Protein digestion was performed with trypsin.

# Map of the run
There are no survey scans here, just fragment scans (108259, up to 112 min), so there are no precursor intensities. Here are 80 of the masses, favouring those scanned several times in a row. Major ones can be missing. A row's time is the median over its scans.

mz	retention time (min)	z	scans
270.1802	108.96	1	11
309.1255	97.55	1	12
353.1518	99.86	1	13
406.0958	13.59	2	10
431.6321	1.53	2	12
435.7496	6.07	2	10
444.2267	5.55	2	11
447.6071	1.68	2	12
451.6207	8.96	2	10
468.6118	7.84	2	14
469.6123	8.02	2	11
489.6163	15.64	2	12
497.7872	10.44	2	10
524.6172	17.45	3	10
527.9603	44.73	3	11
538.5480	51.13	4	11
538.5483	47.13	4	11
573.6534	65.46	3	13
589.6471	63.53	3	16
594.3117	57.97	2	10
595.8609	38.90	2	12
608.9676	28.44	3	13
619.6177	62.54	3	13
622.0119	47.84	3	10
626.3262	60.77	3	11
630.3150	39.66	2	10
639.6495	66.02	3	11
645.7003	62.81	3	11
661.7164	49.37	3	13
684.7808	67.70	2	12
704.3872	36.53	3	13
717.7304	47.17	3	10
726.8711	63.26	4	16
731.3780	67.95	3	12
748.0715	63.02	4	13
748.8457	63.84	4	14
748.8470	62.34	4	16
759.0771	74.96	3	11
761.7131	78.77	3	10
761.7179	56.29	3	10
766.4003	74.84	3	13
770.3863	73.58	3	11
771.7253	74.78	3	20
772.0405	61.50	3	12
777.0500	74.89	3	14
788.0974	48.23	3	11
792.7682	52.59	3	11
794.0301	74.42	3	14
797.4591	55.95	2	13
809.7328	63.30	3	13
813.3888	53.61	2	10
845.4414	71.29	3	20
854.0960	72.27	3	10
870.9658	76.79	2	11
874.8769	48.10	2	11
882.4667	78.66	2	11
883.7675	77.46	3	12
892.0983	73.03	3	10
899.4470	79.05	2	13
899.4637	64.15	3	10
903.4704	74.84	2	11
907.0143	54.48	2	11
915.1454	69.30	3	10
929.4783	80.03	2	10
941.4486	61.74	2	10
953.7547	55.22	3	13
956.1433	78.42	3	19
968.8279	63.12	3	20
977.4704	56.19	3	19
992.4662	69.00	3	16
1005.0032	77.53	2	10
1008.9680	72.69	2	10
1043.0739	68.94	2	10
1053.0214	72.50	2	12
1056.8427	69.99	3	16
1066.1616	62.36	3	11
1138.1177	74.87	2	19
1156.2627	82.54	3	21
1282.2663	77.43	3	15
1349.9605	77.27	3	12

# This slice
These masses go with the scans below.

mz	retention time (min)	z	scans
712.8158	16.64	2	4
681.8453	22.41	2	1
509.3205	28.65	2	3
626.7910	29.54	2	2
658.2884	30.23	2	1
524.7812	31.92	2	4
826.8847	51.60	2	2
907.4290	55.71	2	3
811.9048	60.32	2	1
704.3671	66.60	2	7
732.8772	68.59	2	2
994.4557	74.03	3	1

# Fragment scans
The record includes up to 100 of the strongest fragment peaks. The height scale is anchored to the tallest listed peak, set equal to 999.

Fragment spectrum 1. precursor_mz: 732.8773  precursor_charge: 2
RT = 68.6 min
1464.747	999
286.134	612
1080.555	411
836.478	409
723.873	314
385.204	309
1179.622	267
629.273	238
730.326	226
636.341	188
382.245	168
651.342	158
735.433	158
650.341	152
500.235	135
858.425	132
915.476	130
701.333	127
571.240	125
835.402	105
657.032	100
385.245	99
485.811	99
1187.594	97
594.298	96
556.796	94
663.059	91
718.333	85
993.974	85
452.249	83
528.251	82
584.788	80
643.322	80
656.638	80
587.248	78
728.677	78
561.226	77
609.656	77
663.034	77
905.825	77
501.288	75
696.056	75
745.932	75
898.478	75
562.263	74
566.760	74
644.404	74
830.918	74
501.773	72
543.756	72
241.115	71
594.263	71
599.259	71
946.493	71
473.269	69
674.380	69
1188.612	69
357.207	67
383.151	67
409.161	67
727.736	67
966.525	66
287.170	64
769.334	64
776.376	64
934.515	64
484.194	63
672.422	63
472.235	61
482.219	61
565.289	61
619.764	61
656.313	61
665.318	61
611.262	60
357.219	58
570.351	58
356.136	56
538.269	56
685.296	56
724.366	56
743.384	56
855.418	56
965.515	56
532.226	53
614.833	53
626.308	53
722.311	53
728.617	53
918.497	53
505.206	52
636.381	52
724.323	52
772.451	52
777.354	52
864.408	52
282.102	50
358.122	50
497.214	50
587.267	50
Proposed peptide: [Carbamidomethyl]-IDVDETGKITGLF
P(correct): 75%
Other contenders: none of these - 25%
Annotation: b2 = 286.134 | internal-TGK = 287.170 | a3 = 357.207 | b3 = 385.204 | internal-ITGL = 385.245 | a4 = 472.235 | b4-H2O = 482.219 | b4 = 500.235 | b10²⁺ = 565.289 | b11-H2O²⁺ = 584.788 | b5-H2O = 611.262 | b5 = 629.273 | b12²⁺ = 650.341 | precursor-H2O²⁺ = 723.873 | precursor-NH3²⁺ = 724.366 | b6 = 730.326 | y7 = 735.433 | b7-H2O = 769.334 | y8 = 836.478 | y9 = 965.515 | y9 iso1 = 966.525 | y10 = 1080.555 | y11 = 1179.622 | precursor = 1464.747

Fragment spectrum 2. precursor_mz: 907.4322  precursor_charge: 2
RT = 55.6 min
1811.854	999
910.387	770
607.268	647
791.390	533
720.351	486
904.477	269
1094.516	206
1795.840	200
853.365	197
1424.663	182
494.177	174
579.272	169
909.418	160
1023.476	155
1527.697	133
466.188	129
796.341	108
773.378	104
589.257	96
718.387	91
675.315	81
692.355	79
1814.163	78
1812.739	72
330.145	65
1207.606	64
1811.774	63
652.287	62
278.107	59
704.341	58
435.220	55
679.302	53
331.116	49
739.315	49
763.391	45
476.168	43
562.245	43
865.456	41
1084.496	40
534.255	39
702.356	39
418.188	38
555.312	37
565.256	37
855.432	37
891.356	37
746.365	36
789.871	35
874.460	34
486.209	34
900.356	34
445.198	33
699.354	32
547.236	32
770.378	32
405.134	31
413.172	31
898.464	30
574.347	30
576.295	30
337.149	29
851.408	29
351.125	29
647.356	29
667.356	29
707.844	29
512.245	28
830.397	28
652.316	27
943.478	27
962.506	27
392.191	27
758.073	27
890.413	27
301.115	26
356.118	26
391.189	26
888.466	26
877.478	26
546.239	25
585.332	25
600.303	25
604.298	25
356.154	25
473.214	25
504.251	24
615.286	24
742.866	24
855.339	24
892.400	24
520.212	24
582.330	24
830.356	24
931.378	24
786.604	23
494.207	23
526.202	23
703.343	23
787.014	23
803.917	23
Proposed peptide: SGADYIIAIGGGSSMDTAK
P(correct): 99%
Annotation: b4 = 331.116 | y9-H2O²⁺ = 418.188 | a5 = 466.188 | b5-H2O = 476.168 | b5 = 494.177 | y11²⁺ = 512.245 | y5 = 565.256 | a6 = 579.272 | b6-H2O = 589.257 | y13²⁺ = 604.298 | b6 = 607.268 | y6 = 652.287 | y14-NH3²⁺ = 652.316 | a7 = 692.355 | b7-H2O = 702.356 | b7 = 720.351 | y7 = 739.315 | a8 = 763.391 | b8-H2O = 773.378 | b8 = 791.390 | y8 = 796.341 | y9 = 853.365 | y10-H2O = 892.400 | b9 = 904.477 | y10 = 910.387 | b10-H2O = 943.478 | y11 = 1023.476 | y12 = 1094.516 | y13 = 1207.606

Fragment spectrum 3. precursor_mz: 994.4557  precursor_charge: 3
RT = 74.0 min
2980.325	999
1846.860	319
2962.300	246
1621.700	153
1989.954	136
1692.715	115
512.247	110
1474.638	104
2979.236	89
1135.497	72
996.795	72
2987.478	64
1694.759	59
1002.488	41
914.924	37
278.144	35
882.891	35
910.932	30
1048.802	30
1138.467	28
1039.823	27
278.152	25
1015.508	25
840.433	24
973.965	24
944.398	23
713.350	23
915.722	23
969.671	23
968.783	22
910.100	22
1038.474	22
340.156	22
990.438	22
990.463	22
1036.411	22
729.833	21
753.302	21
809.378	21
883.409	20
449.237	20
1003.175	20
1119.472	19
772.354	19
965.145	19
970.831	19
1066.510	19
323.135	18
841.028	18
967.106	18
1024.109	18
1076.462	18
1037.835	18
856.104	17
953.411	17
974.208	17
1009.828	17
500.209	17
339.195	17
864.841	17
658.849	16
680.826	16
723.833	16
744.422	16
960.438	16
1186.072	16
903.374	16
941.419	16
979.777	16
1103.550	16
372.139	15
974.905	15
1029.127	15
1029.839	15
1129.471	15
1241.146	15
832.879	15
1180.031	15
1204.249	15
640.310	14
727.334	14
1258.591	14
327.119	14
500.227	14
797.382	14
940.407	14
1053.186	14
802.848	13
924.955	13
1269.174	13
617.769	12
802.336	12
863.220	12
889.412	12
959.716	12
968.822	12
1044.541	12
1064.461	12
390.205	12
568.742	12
Proposed peptide: AYEDANKDEVPNQFAADTYDVIYAMK
P(correct): 60%
Other contenders: AYEDANKDEVPNQFAADTYDVLYAMK - 30%
Mass alone cannot separate the I and L versions.
Annotation, taking the likeliest candidate: y2 = 278.152 | y4 = 512.247 | y12²⁺ = 680.826 | b14-NH3²⁺ = 802.848 | y14-H2O²⁺ = 809.378 | y16-H2O²⁺ = 914.924 | b18²⁺ = 990.438 | y8 = 1002.488 | b9 = 1036.411 | y9 = 1103.550 | b20²⁺ = 1129.471 | b10 = 1135.497 | b13 = 1474.638 | b14 = 1621.700 | y16 = 1846.860

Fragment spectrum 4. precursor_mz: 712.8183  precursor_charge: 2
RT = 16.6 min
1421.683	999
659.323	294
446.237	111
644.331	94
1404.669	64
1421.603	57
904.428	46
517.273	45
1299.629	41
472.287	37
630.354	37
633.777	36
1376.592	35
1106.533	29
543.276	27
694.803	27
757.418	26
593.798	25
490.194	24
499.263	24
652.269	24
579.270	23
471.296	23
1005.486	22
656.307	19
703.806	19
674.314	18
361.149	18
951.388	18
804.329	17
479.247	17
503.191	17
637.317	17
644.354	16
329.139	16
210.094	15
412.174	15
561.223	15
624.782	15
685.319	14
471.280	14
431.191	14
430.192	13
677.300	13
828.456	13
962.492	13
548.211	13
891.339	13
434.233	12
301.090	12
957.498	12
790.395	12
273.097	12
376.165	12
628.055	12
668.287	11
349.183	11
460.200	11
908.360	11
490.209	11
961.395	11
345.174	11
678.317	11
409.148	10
Proposed peptide: ASC[Carbamidomethyl]TTNC[Carbamidomethyl]LAPMAK
P(correct): 99%
Annotation: b3-H2O = 301.090 | y3 = 349.183 | y4 = 446.237 | b5-H2O = 503.191 | y5 = 517.273 | y11-H2O²⁺ = 624.782 | y6 = 630.354 | y11²⁺ = 633.777 | y12-H2O²⁺ = 668.287 | y12²⁺ = 677.300 | precursor-H2O²⁺ = 703.806 | y7 = 790.395 | b8-NH3 = 891.339 | y8 = 904.428 | b8 = 908.360 | b9-H2O = 961.395 | y9 = 1005.486 | y10 = 1106.533

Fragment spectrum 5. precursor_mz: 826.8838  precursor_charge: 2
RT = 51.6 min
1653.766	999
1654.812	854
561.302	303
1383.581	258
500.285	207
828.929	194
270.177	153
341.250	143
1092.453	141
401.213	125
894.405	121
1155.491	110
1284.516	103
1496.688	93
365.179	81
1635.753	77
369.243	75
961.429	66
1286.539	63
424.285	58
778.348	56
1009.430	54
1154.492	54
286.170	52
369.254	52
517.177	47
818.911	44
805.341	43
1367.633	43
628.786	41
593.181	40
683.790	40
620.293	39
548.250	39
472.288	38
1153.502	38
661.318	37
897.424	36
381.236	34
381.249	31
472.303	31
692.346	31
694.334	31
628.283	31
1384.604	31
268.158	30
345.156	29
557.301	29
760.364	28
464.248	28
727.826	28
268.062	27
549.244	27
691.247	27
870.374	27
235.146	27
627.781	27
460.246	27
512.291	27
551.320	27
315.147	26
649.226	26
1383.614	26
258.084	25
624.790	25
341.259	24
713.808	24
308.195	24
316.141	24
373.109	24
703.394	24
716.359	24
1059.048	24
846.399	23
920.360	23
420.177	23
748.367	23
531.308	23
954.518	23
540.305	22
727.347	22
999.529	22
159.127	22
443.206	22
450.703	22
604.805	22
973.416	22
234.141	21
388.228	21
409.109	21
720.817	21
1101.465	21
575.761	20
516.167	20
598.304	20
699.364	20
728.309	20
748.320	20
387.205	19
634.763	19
Proposed peptide: VGIVMGSDSDMPVMSK
P(correct): 99%
Annotation: y2 = 234.141 | b3 = 270.177 | a4 = 341.250 | y3 = 365.179 | b4 = 369.254 | y4 = 464.248 | a5 = 472.288 | b5 = 500.285 | b6 = 557.301 | y5 = 561.302 | y13-NH3²⁺ = 683.790 | y6 = 692.346 | b9 = 846.399 | y8 = 894.405 | b10 = 961.429 | y9 = 1009.430 | b11 = 1092.453 | y11 = 1153.502 | y12 = 1284.516 | y13 = 1383.581 | y14 = 1496.688

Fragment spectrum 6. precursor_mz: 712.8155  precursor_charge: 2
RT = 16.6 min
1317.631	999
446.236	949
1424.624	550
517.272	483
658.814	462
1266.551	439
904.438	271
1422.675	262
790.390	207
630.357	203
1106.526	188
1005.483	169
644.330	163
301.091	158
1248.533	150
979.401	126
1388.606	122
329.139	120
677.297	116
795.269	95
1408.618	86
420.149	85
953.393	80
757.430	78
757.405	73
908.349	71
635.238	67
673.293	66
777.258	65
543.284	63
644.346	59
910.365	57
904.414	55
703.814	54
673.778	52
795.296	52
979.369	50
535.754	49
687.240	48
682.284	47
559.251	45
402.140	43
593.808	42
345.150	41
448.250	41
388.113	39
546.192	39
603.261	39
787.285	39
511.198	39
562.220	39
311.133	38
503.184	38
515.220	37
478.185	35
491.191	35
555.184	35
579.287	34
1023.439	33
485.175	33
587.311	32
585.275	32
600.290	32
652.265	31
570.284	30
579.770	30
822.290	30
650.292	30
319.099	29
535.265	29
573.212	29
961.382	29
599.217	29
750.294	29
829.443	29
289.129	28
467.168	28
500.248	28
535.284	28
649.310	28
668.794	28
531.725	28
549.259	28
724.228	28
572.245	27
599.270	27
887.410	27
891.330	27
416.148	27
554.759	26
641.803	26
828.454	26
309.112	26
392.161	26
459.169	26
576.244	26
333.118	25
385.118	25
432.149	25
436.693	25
The same precursor as scan 4 and at about the same time. Shared peaks include that scan's y4, y5, y6, y7, y8, y9, y10 and y12²⁺.
Proposed peptide: ASC[Carbamidomethyl]TTNC[Carbamidomethyl]LAPMAK
P(correct): 99%
Annotation: b3-H2O = 301.091 | b3 = 319.099 | b4-H2O = 402.140 | b4 = 420.149 | y4 = 446.236 | y5-NH3 = 500.248 | b5-H2O = 503.184 | y5 = 517.272 | y6 = 630.357 | b6 = 635.238 | y12-NH3²⁺ = 668.794 | y12²⁺ = 677.297 | precursor-H2O²⁺ = 703.814 | b7-H2O = 777.258 | y7 = 790.390 | b7 = 795.269 | y8-NH3 = 887.410 | b8-NH3 = 891.330 | y8 = 904.438 | b8 = 908.349 | b9-H2O = 961.382 | b9 = 979.401 | y9 = 1005.483 | y10 = 1106.526 | y11-H2O = 1248.533 | y11 = 1266.551 | precursor = 1424.624

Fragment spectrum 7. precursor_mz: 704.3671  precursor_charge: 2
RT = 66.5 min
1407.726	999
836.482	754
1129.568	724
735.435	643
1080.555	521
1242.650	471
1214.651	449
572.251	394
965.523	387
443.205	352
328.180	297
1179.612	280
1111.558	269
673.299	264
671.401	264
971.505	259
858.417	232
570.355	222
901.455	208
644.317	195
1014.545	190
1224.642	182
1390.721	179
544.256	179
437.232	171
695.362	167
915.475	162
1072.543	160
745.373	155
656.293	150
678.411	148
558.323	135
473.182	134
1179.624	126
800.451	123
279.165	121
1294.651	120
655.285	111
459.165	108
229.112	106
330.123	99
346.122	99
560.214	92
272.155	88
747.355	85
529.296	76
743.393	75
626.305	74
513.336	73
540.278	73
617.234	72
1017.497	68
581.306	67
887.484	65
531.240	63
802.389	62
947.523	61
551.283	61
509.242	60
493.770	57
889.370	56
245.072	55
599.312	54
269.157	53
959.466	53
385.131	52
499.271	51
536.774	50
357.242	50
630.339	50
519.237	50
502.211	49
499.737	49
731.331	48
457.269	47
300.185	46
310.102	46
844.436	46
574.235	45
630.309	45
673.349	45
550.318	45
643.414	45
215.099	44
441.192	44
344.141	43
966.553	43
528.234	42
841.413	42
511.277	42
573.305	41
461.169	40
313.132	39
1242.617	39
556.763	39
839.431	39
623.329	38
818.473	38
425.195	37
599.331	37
Proposed peptide: IDVDETGKITGLF
P(correct): 99%
Annotation: b2 = 229.112 | y2 = 279.165 | a3 = 300.185 | b3 = 328.180 | internal-VDE = 344.141 | internal-DET = 346.122 | b4-H2O = 425.195 | y4 = 437.232 | b4 = 443.205 | internal-DVDE = 459.165 | b10²⁺ = 536.774 | a5 = 544.256 | y5 = 550.318 | b11-NH3²⁺ = 556.763 | b5 = 572.251 | y11-H2O²⁺ = 581.306 | b6-H2O = 655.285 | b6 = 673.299 | y6 = 678.411 | precursor-H2O²⁺ = 695.362 | y7 = 735.435 | y8-H2O = 818.473 | y8 = 836.482 | b8 = 858.417 | y9-H2O = 947.523 | y9 = 965.523 | b9 = 971.505 | b10 = 1072.543 | y10 = 1080.555 | b11-H2O = 1111.558 | b11 = 1129.568 | y11 = 1179.624 | a12 = 1214.651 | b12-H2O = 1224.642 | b12 = 1242.650 | y12 = 1294.651 | precursor = 1407.726

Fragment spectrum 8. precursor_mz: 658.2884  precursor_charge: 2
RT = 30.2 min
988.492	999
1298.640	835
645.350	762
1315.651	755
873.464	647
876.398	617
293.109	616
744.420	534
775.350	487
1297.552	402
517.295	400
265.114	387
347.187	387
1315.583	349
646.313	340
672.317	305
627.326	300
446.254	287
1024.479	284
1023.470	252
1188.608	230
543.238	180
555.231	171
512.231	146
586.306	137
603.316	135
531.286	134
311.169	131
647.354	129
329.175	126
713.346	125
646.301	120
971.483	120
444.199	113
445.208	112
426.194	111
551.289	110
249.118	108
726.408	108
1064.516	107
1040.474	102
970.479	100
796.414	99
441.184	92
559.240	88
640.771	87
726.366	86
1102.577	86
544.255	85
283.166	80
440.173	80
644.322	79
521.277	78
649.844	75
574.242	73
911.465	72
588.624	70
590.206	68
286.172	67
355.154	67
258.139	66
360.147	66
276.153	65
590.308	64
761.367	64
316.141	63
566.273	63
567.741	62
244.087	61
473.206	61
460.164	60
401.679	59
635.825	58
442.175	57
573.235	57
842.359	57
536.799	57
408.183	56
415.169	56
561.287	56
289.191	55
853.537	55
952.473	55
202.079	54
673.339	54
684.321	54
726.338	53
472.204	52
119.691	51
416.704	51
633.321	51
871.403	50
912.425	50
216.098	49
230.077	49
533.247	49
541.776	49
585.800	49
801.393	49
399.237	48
Proposed peptide: YEFTEDNELR
P(correct): 80%
Other contenders: none of these - 20%
Annotation: a2 = 265.114 | b2 = 293.109 | y3-H2O = 399.237 | b3 = 440.173 | y8²⁺ = 512.231 | y4 = 531.286 | y9-H2O²⁺ = 567.741 | y5 = 646.313 | y6 = 775.350 | y7 = 876.398 | y8 = 1023.470 | y8 iso1 = 1024.479

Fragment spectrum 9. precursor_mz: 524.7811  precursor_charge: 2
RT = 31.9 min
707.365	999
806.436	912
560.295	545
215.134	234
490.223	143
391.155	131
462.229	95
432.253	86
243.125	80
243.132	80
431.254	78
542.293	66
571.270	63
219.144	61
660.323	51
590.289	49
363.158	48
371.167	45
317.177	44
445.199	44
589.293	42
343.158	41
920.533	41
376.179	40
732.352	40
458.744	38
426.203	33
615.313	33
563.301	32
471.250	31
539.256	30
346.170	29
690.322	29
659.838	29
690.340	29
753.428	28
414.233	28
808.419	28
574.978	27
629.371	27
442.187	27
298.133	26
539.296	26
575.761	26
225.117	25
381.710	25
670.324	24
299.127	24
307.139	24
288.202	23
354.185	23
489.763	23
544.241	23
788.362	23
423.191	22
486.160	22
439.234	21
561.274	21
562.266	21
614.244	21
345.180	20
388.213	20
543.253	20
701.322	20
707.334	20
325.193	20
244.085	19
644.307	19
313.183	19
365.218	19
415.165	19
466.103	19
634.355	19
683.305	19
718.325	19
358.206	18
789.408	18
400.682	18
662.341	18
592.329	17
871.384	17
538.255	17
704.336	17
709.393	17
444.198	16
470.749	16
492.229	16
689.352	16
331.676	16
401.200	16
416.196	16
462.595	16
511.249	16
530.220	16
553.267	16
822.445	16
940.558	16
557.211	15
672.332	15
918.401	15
Proposed peptide: none found

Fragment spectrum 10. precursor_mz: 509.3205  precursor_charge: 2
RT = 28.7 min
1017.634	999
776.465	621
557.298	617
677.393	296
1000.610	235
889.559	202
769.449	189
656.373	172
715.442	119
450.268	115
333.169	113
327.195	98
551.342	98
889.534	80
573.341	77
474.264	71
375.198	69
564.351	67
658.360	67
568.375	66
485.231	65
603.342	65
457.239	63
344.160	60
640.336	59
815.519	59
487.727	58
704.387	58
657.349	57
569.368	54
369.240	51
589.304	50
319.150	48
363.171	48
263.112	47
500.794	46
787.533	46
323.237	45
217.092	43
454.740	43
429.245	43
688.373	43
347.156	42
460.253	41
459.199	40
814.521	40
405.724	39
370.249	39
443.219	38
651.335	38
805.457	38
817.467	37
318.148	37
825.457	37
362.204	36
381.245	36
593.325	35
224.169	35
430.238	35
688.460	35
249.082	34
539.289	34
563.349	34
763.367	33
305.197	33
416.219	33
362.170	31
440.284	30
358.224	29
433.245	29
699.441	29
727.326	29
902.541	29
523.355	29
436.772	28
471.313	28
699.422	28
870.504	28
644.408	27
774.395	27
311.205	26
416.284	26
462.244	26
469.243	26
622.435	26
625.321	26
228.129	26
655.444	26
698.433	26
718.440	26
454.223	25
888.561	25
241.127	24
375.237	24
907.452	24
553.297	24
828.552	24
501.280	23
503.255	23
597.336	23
Proposed peptide: KIVNLFVGK
P(correct): 99%
Annotation: b3-H2O = 323.237 | b6²⁺ = 358.224 | internal-NLF = 375.198 | y4-NH3 = 433.245 | y8-NH3²⁺ = 436.772 | internal-IVNL = 440.284 | y4 = 450.268 | internal-VNLF = 474.264 | b5-NH3 = 551.342 | y5 = 563.349 | b5 = 568.375 | y6 = 677.393 | b6-NH3 = 698.433 | b6 = 715.442 | y7 = 776.465 | b7 = 814.521 | y8 = 889.559 | precursor = 1017.634

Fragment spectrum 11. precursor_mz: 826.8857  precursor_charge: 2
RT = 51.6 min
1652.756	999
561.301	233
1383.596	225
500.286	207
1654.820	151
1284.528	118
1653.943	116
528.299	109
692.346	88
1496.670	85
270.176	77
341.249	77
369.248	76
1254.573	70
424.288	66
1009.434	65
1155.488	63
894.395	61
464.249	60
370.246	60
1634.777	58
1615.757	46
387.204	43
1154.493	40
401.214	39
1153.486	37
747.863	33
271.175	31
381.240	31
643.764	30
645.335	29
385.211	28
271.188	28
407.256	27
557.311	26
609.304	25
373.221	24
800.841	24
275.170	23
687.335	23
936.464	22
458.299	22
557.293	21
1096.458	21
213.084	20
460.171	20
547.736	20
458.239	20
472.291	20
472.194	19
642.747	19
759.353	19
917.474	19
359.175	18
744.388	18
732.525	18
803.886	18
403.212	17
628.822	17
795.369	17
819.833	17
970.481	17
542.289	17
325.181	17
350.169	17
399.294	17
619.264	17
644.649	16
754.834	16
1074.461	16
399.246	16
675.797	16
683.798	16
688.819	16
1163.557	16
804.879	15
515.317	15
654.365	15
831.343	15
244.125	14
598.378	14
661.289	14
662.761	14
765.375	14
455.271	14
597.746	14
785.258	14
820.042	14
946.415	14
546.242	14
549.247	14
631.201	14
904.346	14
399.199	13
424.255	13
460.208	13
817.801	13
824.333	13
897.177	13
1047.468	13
Same precursor as scan 5 and at about the same time. Recurring here: that scan's y5, y6, y8, y9, y11, y12, y13 and y14.
Proposed peptide: VGIVMGSDSDMPVMSK
P(correct): 99%
Annotation: b3 = 270.176 | b4 = 369.248 | y4 = 464.249 | a5 = 472.291 | b5 = 500.286 | b6 = 557.311 | y5 = 561.301 | y13-NH3²⁺ = 683.798 | y6 = 692.346 | b8 = 759.353 | y8 = 894.395 | y9 = 1009.434 | b11-H2O = 1074.461 | y10 = 1096.458 | y11 = 1153.486 | y11 iso1 = 1154.493 | y12 = 1284.528 | y13 = 1383.596 | y14 = 1496.670 | precursor = 1652.756

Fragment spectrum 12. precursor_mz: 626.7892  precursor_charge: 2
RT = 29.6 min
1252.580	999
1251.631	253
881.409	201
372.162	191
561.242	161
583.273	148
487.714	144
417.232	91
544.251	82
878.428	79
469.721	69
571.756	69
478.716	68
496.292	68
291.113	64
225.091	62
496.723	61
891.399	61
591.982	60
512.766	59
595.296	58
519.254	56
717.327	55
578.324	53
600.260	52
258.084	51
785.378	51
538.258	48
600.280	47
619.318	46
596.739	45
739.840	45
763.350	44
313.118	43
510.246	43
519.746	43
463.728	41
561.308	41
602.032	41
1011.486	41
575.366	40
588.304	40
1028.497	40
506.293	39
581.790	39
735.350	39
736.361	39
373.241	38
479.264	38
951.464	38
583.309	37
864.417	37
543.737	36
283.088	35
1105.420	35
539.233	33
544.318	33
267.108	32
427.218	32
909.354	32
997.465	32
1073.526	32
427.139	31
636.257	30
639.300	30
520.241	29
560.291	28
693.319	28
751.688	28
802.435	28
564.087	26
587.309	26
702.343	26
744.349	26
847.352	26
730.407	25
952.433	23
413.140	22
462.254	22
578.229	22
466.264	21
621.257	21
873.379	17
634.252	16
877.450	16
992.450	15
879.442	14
Proposed peptide: SHFFDKETEL
P(correct): 99%
Annotation: b3 = 372.162 | b8-H2O²⁺ = 487.714 | b8²⁺ = 496.723 | internal-FFDK = 538.258 | b9²⁺ = 561.242 | y9²⁺ = 583.273 | y5 = 619.318 | b5 = 634.252 | y6-NH3 = 717.327 | b6-H2O = 744.349 | b7-H2O = 873.379 | y7 = 881.409 | b7 = 891.399 | b8 = 992.450 | y8-NH3 = 1011.486 | y8 = 1028.497

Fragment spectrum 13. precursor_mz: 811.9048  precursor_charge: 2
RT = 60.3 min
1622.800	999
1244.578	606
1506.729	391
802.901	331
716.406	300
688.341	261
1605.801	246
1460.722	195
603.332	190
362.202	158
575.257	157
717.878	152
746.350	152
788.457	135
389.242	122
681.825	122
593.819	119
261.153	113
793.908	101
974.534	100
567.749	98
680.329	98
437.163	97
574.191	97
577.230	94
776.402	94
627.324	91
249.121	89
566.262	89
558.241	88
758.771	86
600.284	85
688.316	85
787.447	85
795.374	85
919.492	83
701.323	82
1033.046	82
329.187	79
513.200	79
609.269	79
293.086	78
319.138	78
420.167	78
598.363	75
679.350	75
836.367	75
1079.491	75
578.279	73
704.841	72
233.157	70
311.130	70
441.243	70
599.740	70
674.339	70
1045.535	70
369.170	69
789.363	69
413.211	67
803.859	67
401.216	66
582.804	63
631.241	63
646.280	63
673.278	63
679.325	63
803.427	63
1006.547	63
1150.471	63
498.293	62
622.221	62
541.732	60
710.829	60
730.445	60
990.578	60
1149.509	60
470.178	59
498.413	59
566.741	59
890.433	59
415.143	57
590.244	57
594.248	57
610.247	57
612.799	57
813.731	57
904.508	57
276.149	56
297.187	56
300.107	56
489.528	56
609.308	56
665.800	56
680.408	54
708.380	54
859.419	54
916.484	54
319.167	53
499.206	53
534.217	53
Proposed peptide: IFTSEEEALDVIEK
P(correct): 99%
Annotation: b2 = 261.153 | y2 = 276.149 | b3 = 362.202 | y3 = 389.242 | b5 = 578.279 | y5 = 603.332 | y12²⁺ = 681.825 | y6 = 716.406 | y13-H2O²⁺ = 746.350 | y7 = 787.447 | precursor-H2O²⁺ = 802.901 | b7 = 836.367 | y8 = 916.484 | y9 = 1045.535 | y11-NH3 = 1244.578 | precursor = 1622.800

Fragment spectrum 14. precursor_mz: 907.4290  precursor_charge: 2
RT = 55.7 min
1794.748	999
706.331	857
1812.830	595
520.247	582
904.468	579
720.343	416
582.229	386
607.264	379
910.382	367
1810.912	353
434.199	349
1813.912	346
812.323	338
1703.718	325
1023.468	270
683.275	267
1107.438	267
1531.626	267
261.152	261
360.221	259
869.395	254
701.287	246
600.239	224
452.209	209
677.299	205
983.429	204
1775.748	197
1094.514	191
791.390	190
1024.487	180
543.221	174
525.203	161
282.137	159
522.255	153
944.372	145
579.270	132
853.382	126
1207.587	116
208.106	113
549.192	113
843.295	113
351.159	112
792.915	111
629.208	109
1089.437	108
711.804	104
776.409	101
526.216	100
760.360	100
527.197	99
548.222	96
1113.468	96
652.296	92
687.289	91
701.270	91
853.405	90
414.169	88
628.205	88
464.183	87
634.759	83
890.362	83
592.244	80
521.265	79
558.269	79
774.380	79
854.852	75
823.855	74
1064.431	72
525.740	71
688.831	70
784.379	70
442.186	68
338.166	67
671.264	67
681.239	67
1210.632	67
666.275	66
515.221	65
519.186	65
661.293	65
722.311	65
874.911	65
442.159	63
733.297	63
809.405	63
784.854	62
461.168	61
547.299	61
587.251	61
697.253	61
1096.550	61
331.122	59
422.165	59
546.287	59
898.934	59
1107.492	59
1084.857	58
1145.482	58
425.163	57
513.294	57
Same precursor as scan 2 and at about the same time. The peaks in common include scan 2's b8, b9, y6, y9, y10, y11, y12 and y13.
Proposed peptide: SGADYIIAIGGGSSMDTAK
P(correct): 90%
Annotation: b4 = 331.122 | a6 = 579.270 | b6 = 607.264 | y6 = 652.296 | b7 = 720.343 | y7-NH3 = 722.311 | b8 = 791.390 | y9 = 853.382 | precursor-NH3²⁺ = 898.934 | b9 = 904.468 | y10 = 910.382 | y11 = 1023.468 | y12 = 1094.514 | y13 = 1207.587

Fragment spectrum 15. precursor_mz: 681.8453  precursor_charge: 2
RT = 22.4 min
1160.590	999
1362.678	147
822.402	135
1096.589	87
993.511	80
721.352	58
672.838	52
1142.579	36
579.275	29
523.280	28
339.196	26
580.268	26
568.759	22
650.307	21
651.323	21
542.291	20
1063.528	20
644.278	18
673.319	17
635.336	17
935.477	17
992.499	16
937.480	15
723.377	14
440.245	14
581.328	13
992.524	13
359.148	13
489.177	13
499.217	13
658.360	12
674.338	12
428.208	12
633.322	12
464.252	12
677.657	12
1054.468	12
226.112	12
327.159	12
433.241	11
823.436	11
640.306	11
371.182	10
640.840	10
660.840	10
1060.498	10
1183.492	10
Proposed peptide: TTPAGITAADAM[Oxidation]VK
P(correct): 99%
Annotation: b4 = 371.182 | b5 = 428.208 | internal-PAGIT = 440.245 | y4 = 464.252 | b6-H2O = 523.280 | y5 = 579.275 | y6 = 650.307 | precursor-H2O²⁺ = 672.838 | precursor-NH3²⁺ = 673.319 | y7 = 721.352 | y8 = 822.402 | y9 = 935.477 | y10 = 992.499 | y11 = 1063.528 | y12-CH4SO = 1096.589 | y12-H2O = 1142.579 | y12 = 1160.590 | precursor = 1362.678

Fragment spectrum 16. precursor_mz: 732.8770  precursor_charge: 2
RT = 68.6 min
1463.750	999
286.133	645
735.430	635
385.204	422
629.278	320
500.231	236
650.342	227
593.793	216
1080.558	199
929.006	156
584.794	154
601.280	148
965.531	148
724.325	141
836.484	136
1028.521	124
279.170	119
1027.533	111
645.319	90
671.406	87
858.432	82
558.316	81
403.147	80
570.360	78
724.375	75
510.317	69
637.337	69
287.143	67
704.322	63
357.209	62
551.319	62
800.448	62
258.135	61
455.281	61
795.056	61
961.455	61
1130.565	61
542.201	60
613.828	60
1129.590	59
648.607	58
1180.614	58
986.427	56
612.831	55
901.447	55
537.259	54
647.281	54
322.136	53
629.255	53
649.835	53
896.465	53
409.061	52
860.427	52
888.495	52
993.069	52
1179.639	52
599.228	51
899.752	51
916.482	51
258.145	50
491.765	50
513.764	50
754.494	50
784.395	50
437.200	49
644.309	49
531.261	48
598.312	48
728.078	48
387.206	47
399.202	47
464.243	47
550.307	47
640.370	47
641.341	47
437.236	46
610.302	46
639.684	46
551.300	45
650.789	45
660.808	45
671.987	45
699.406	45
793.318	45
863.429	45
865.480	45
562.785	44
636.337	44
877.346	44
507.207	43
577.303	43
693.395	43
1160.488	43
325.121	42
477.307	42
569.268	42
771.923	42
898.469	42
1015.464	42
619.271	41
Compared with scan 7, this peptide measures about 57.02 Da heavier. Shared peaks include that scan's y2, y4, y7, y8, y9, y10 and y11. Shifted by that mass: scan 7's b3 to 385.204, b4 to 500.231, b5 to 629.278, b9 to 1028.521.
Proposed peptide: [Carbamidomethyl]-IDVDETGKITGLF
P(correct): 75%
Other contenders: none of these - 25%
Annotation: a2 = 258.145 | y2 = 279.170 | a3 = 357.209 | b3 = 385.204 | internal-DETG = 403.147 | y4 = 437.236 | b4 = 500.231 | b11-H2O²⁺ = 584.794 | b11²⁺ = 593.793 | a5 = 601.280 | b5 = 629.278 | b12-H2O²⁺ = 641.341 | b12²⁺ = 650.342 | precursor-NH3²⁺ = 724.375 | y7 = 735.430 | y8 = 836.484 | y9 = 965.531 | b9 = 1028.521 | y10 = 1080.558 | b10 = 1129.590 | y11 = 1179.639

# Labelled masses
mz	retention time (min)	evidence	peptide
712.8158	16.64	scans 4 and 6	ASC[Carbamidomethyl]TTNC[Carbamidomethyl]LAPMAK
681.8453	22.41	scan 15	TTPAGITAADAM[Oxidation]VK
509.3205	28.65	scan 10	KIVNLFVGK
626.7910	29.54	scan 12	SHFFDKETEL
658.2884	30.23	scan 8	YEFTEDNELR (uncertain)
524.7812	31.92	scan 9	unknown
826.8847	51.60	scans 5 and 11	VGIVMGSDSDMPVMSK
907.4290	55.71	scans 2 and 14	SGADYIIAIGGGSSMDTAK
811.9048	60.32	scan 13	IFTSEEEALDVIEK
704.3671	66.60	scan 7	IDVDETGKITGLF
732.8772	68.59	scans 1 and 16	[Carbamidomethyl]-IDVDETGKITGLF (uncertain)
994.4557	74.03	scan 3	AYEDANKDEVPNQFAADTYDVIYAMK (I or L uncertain)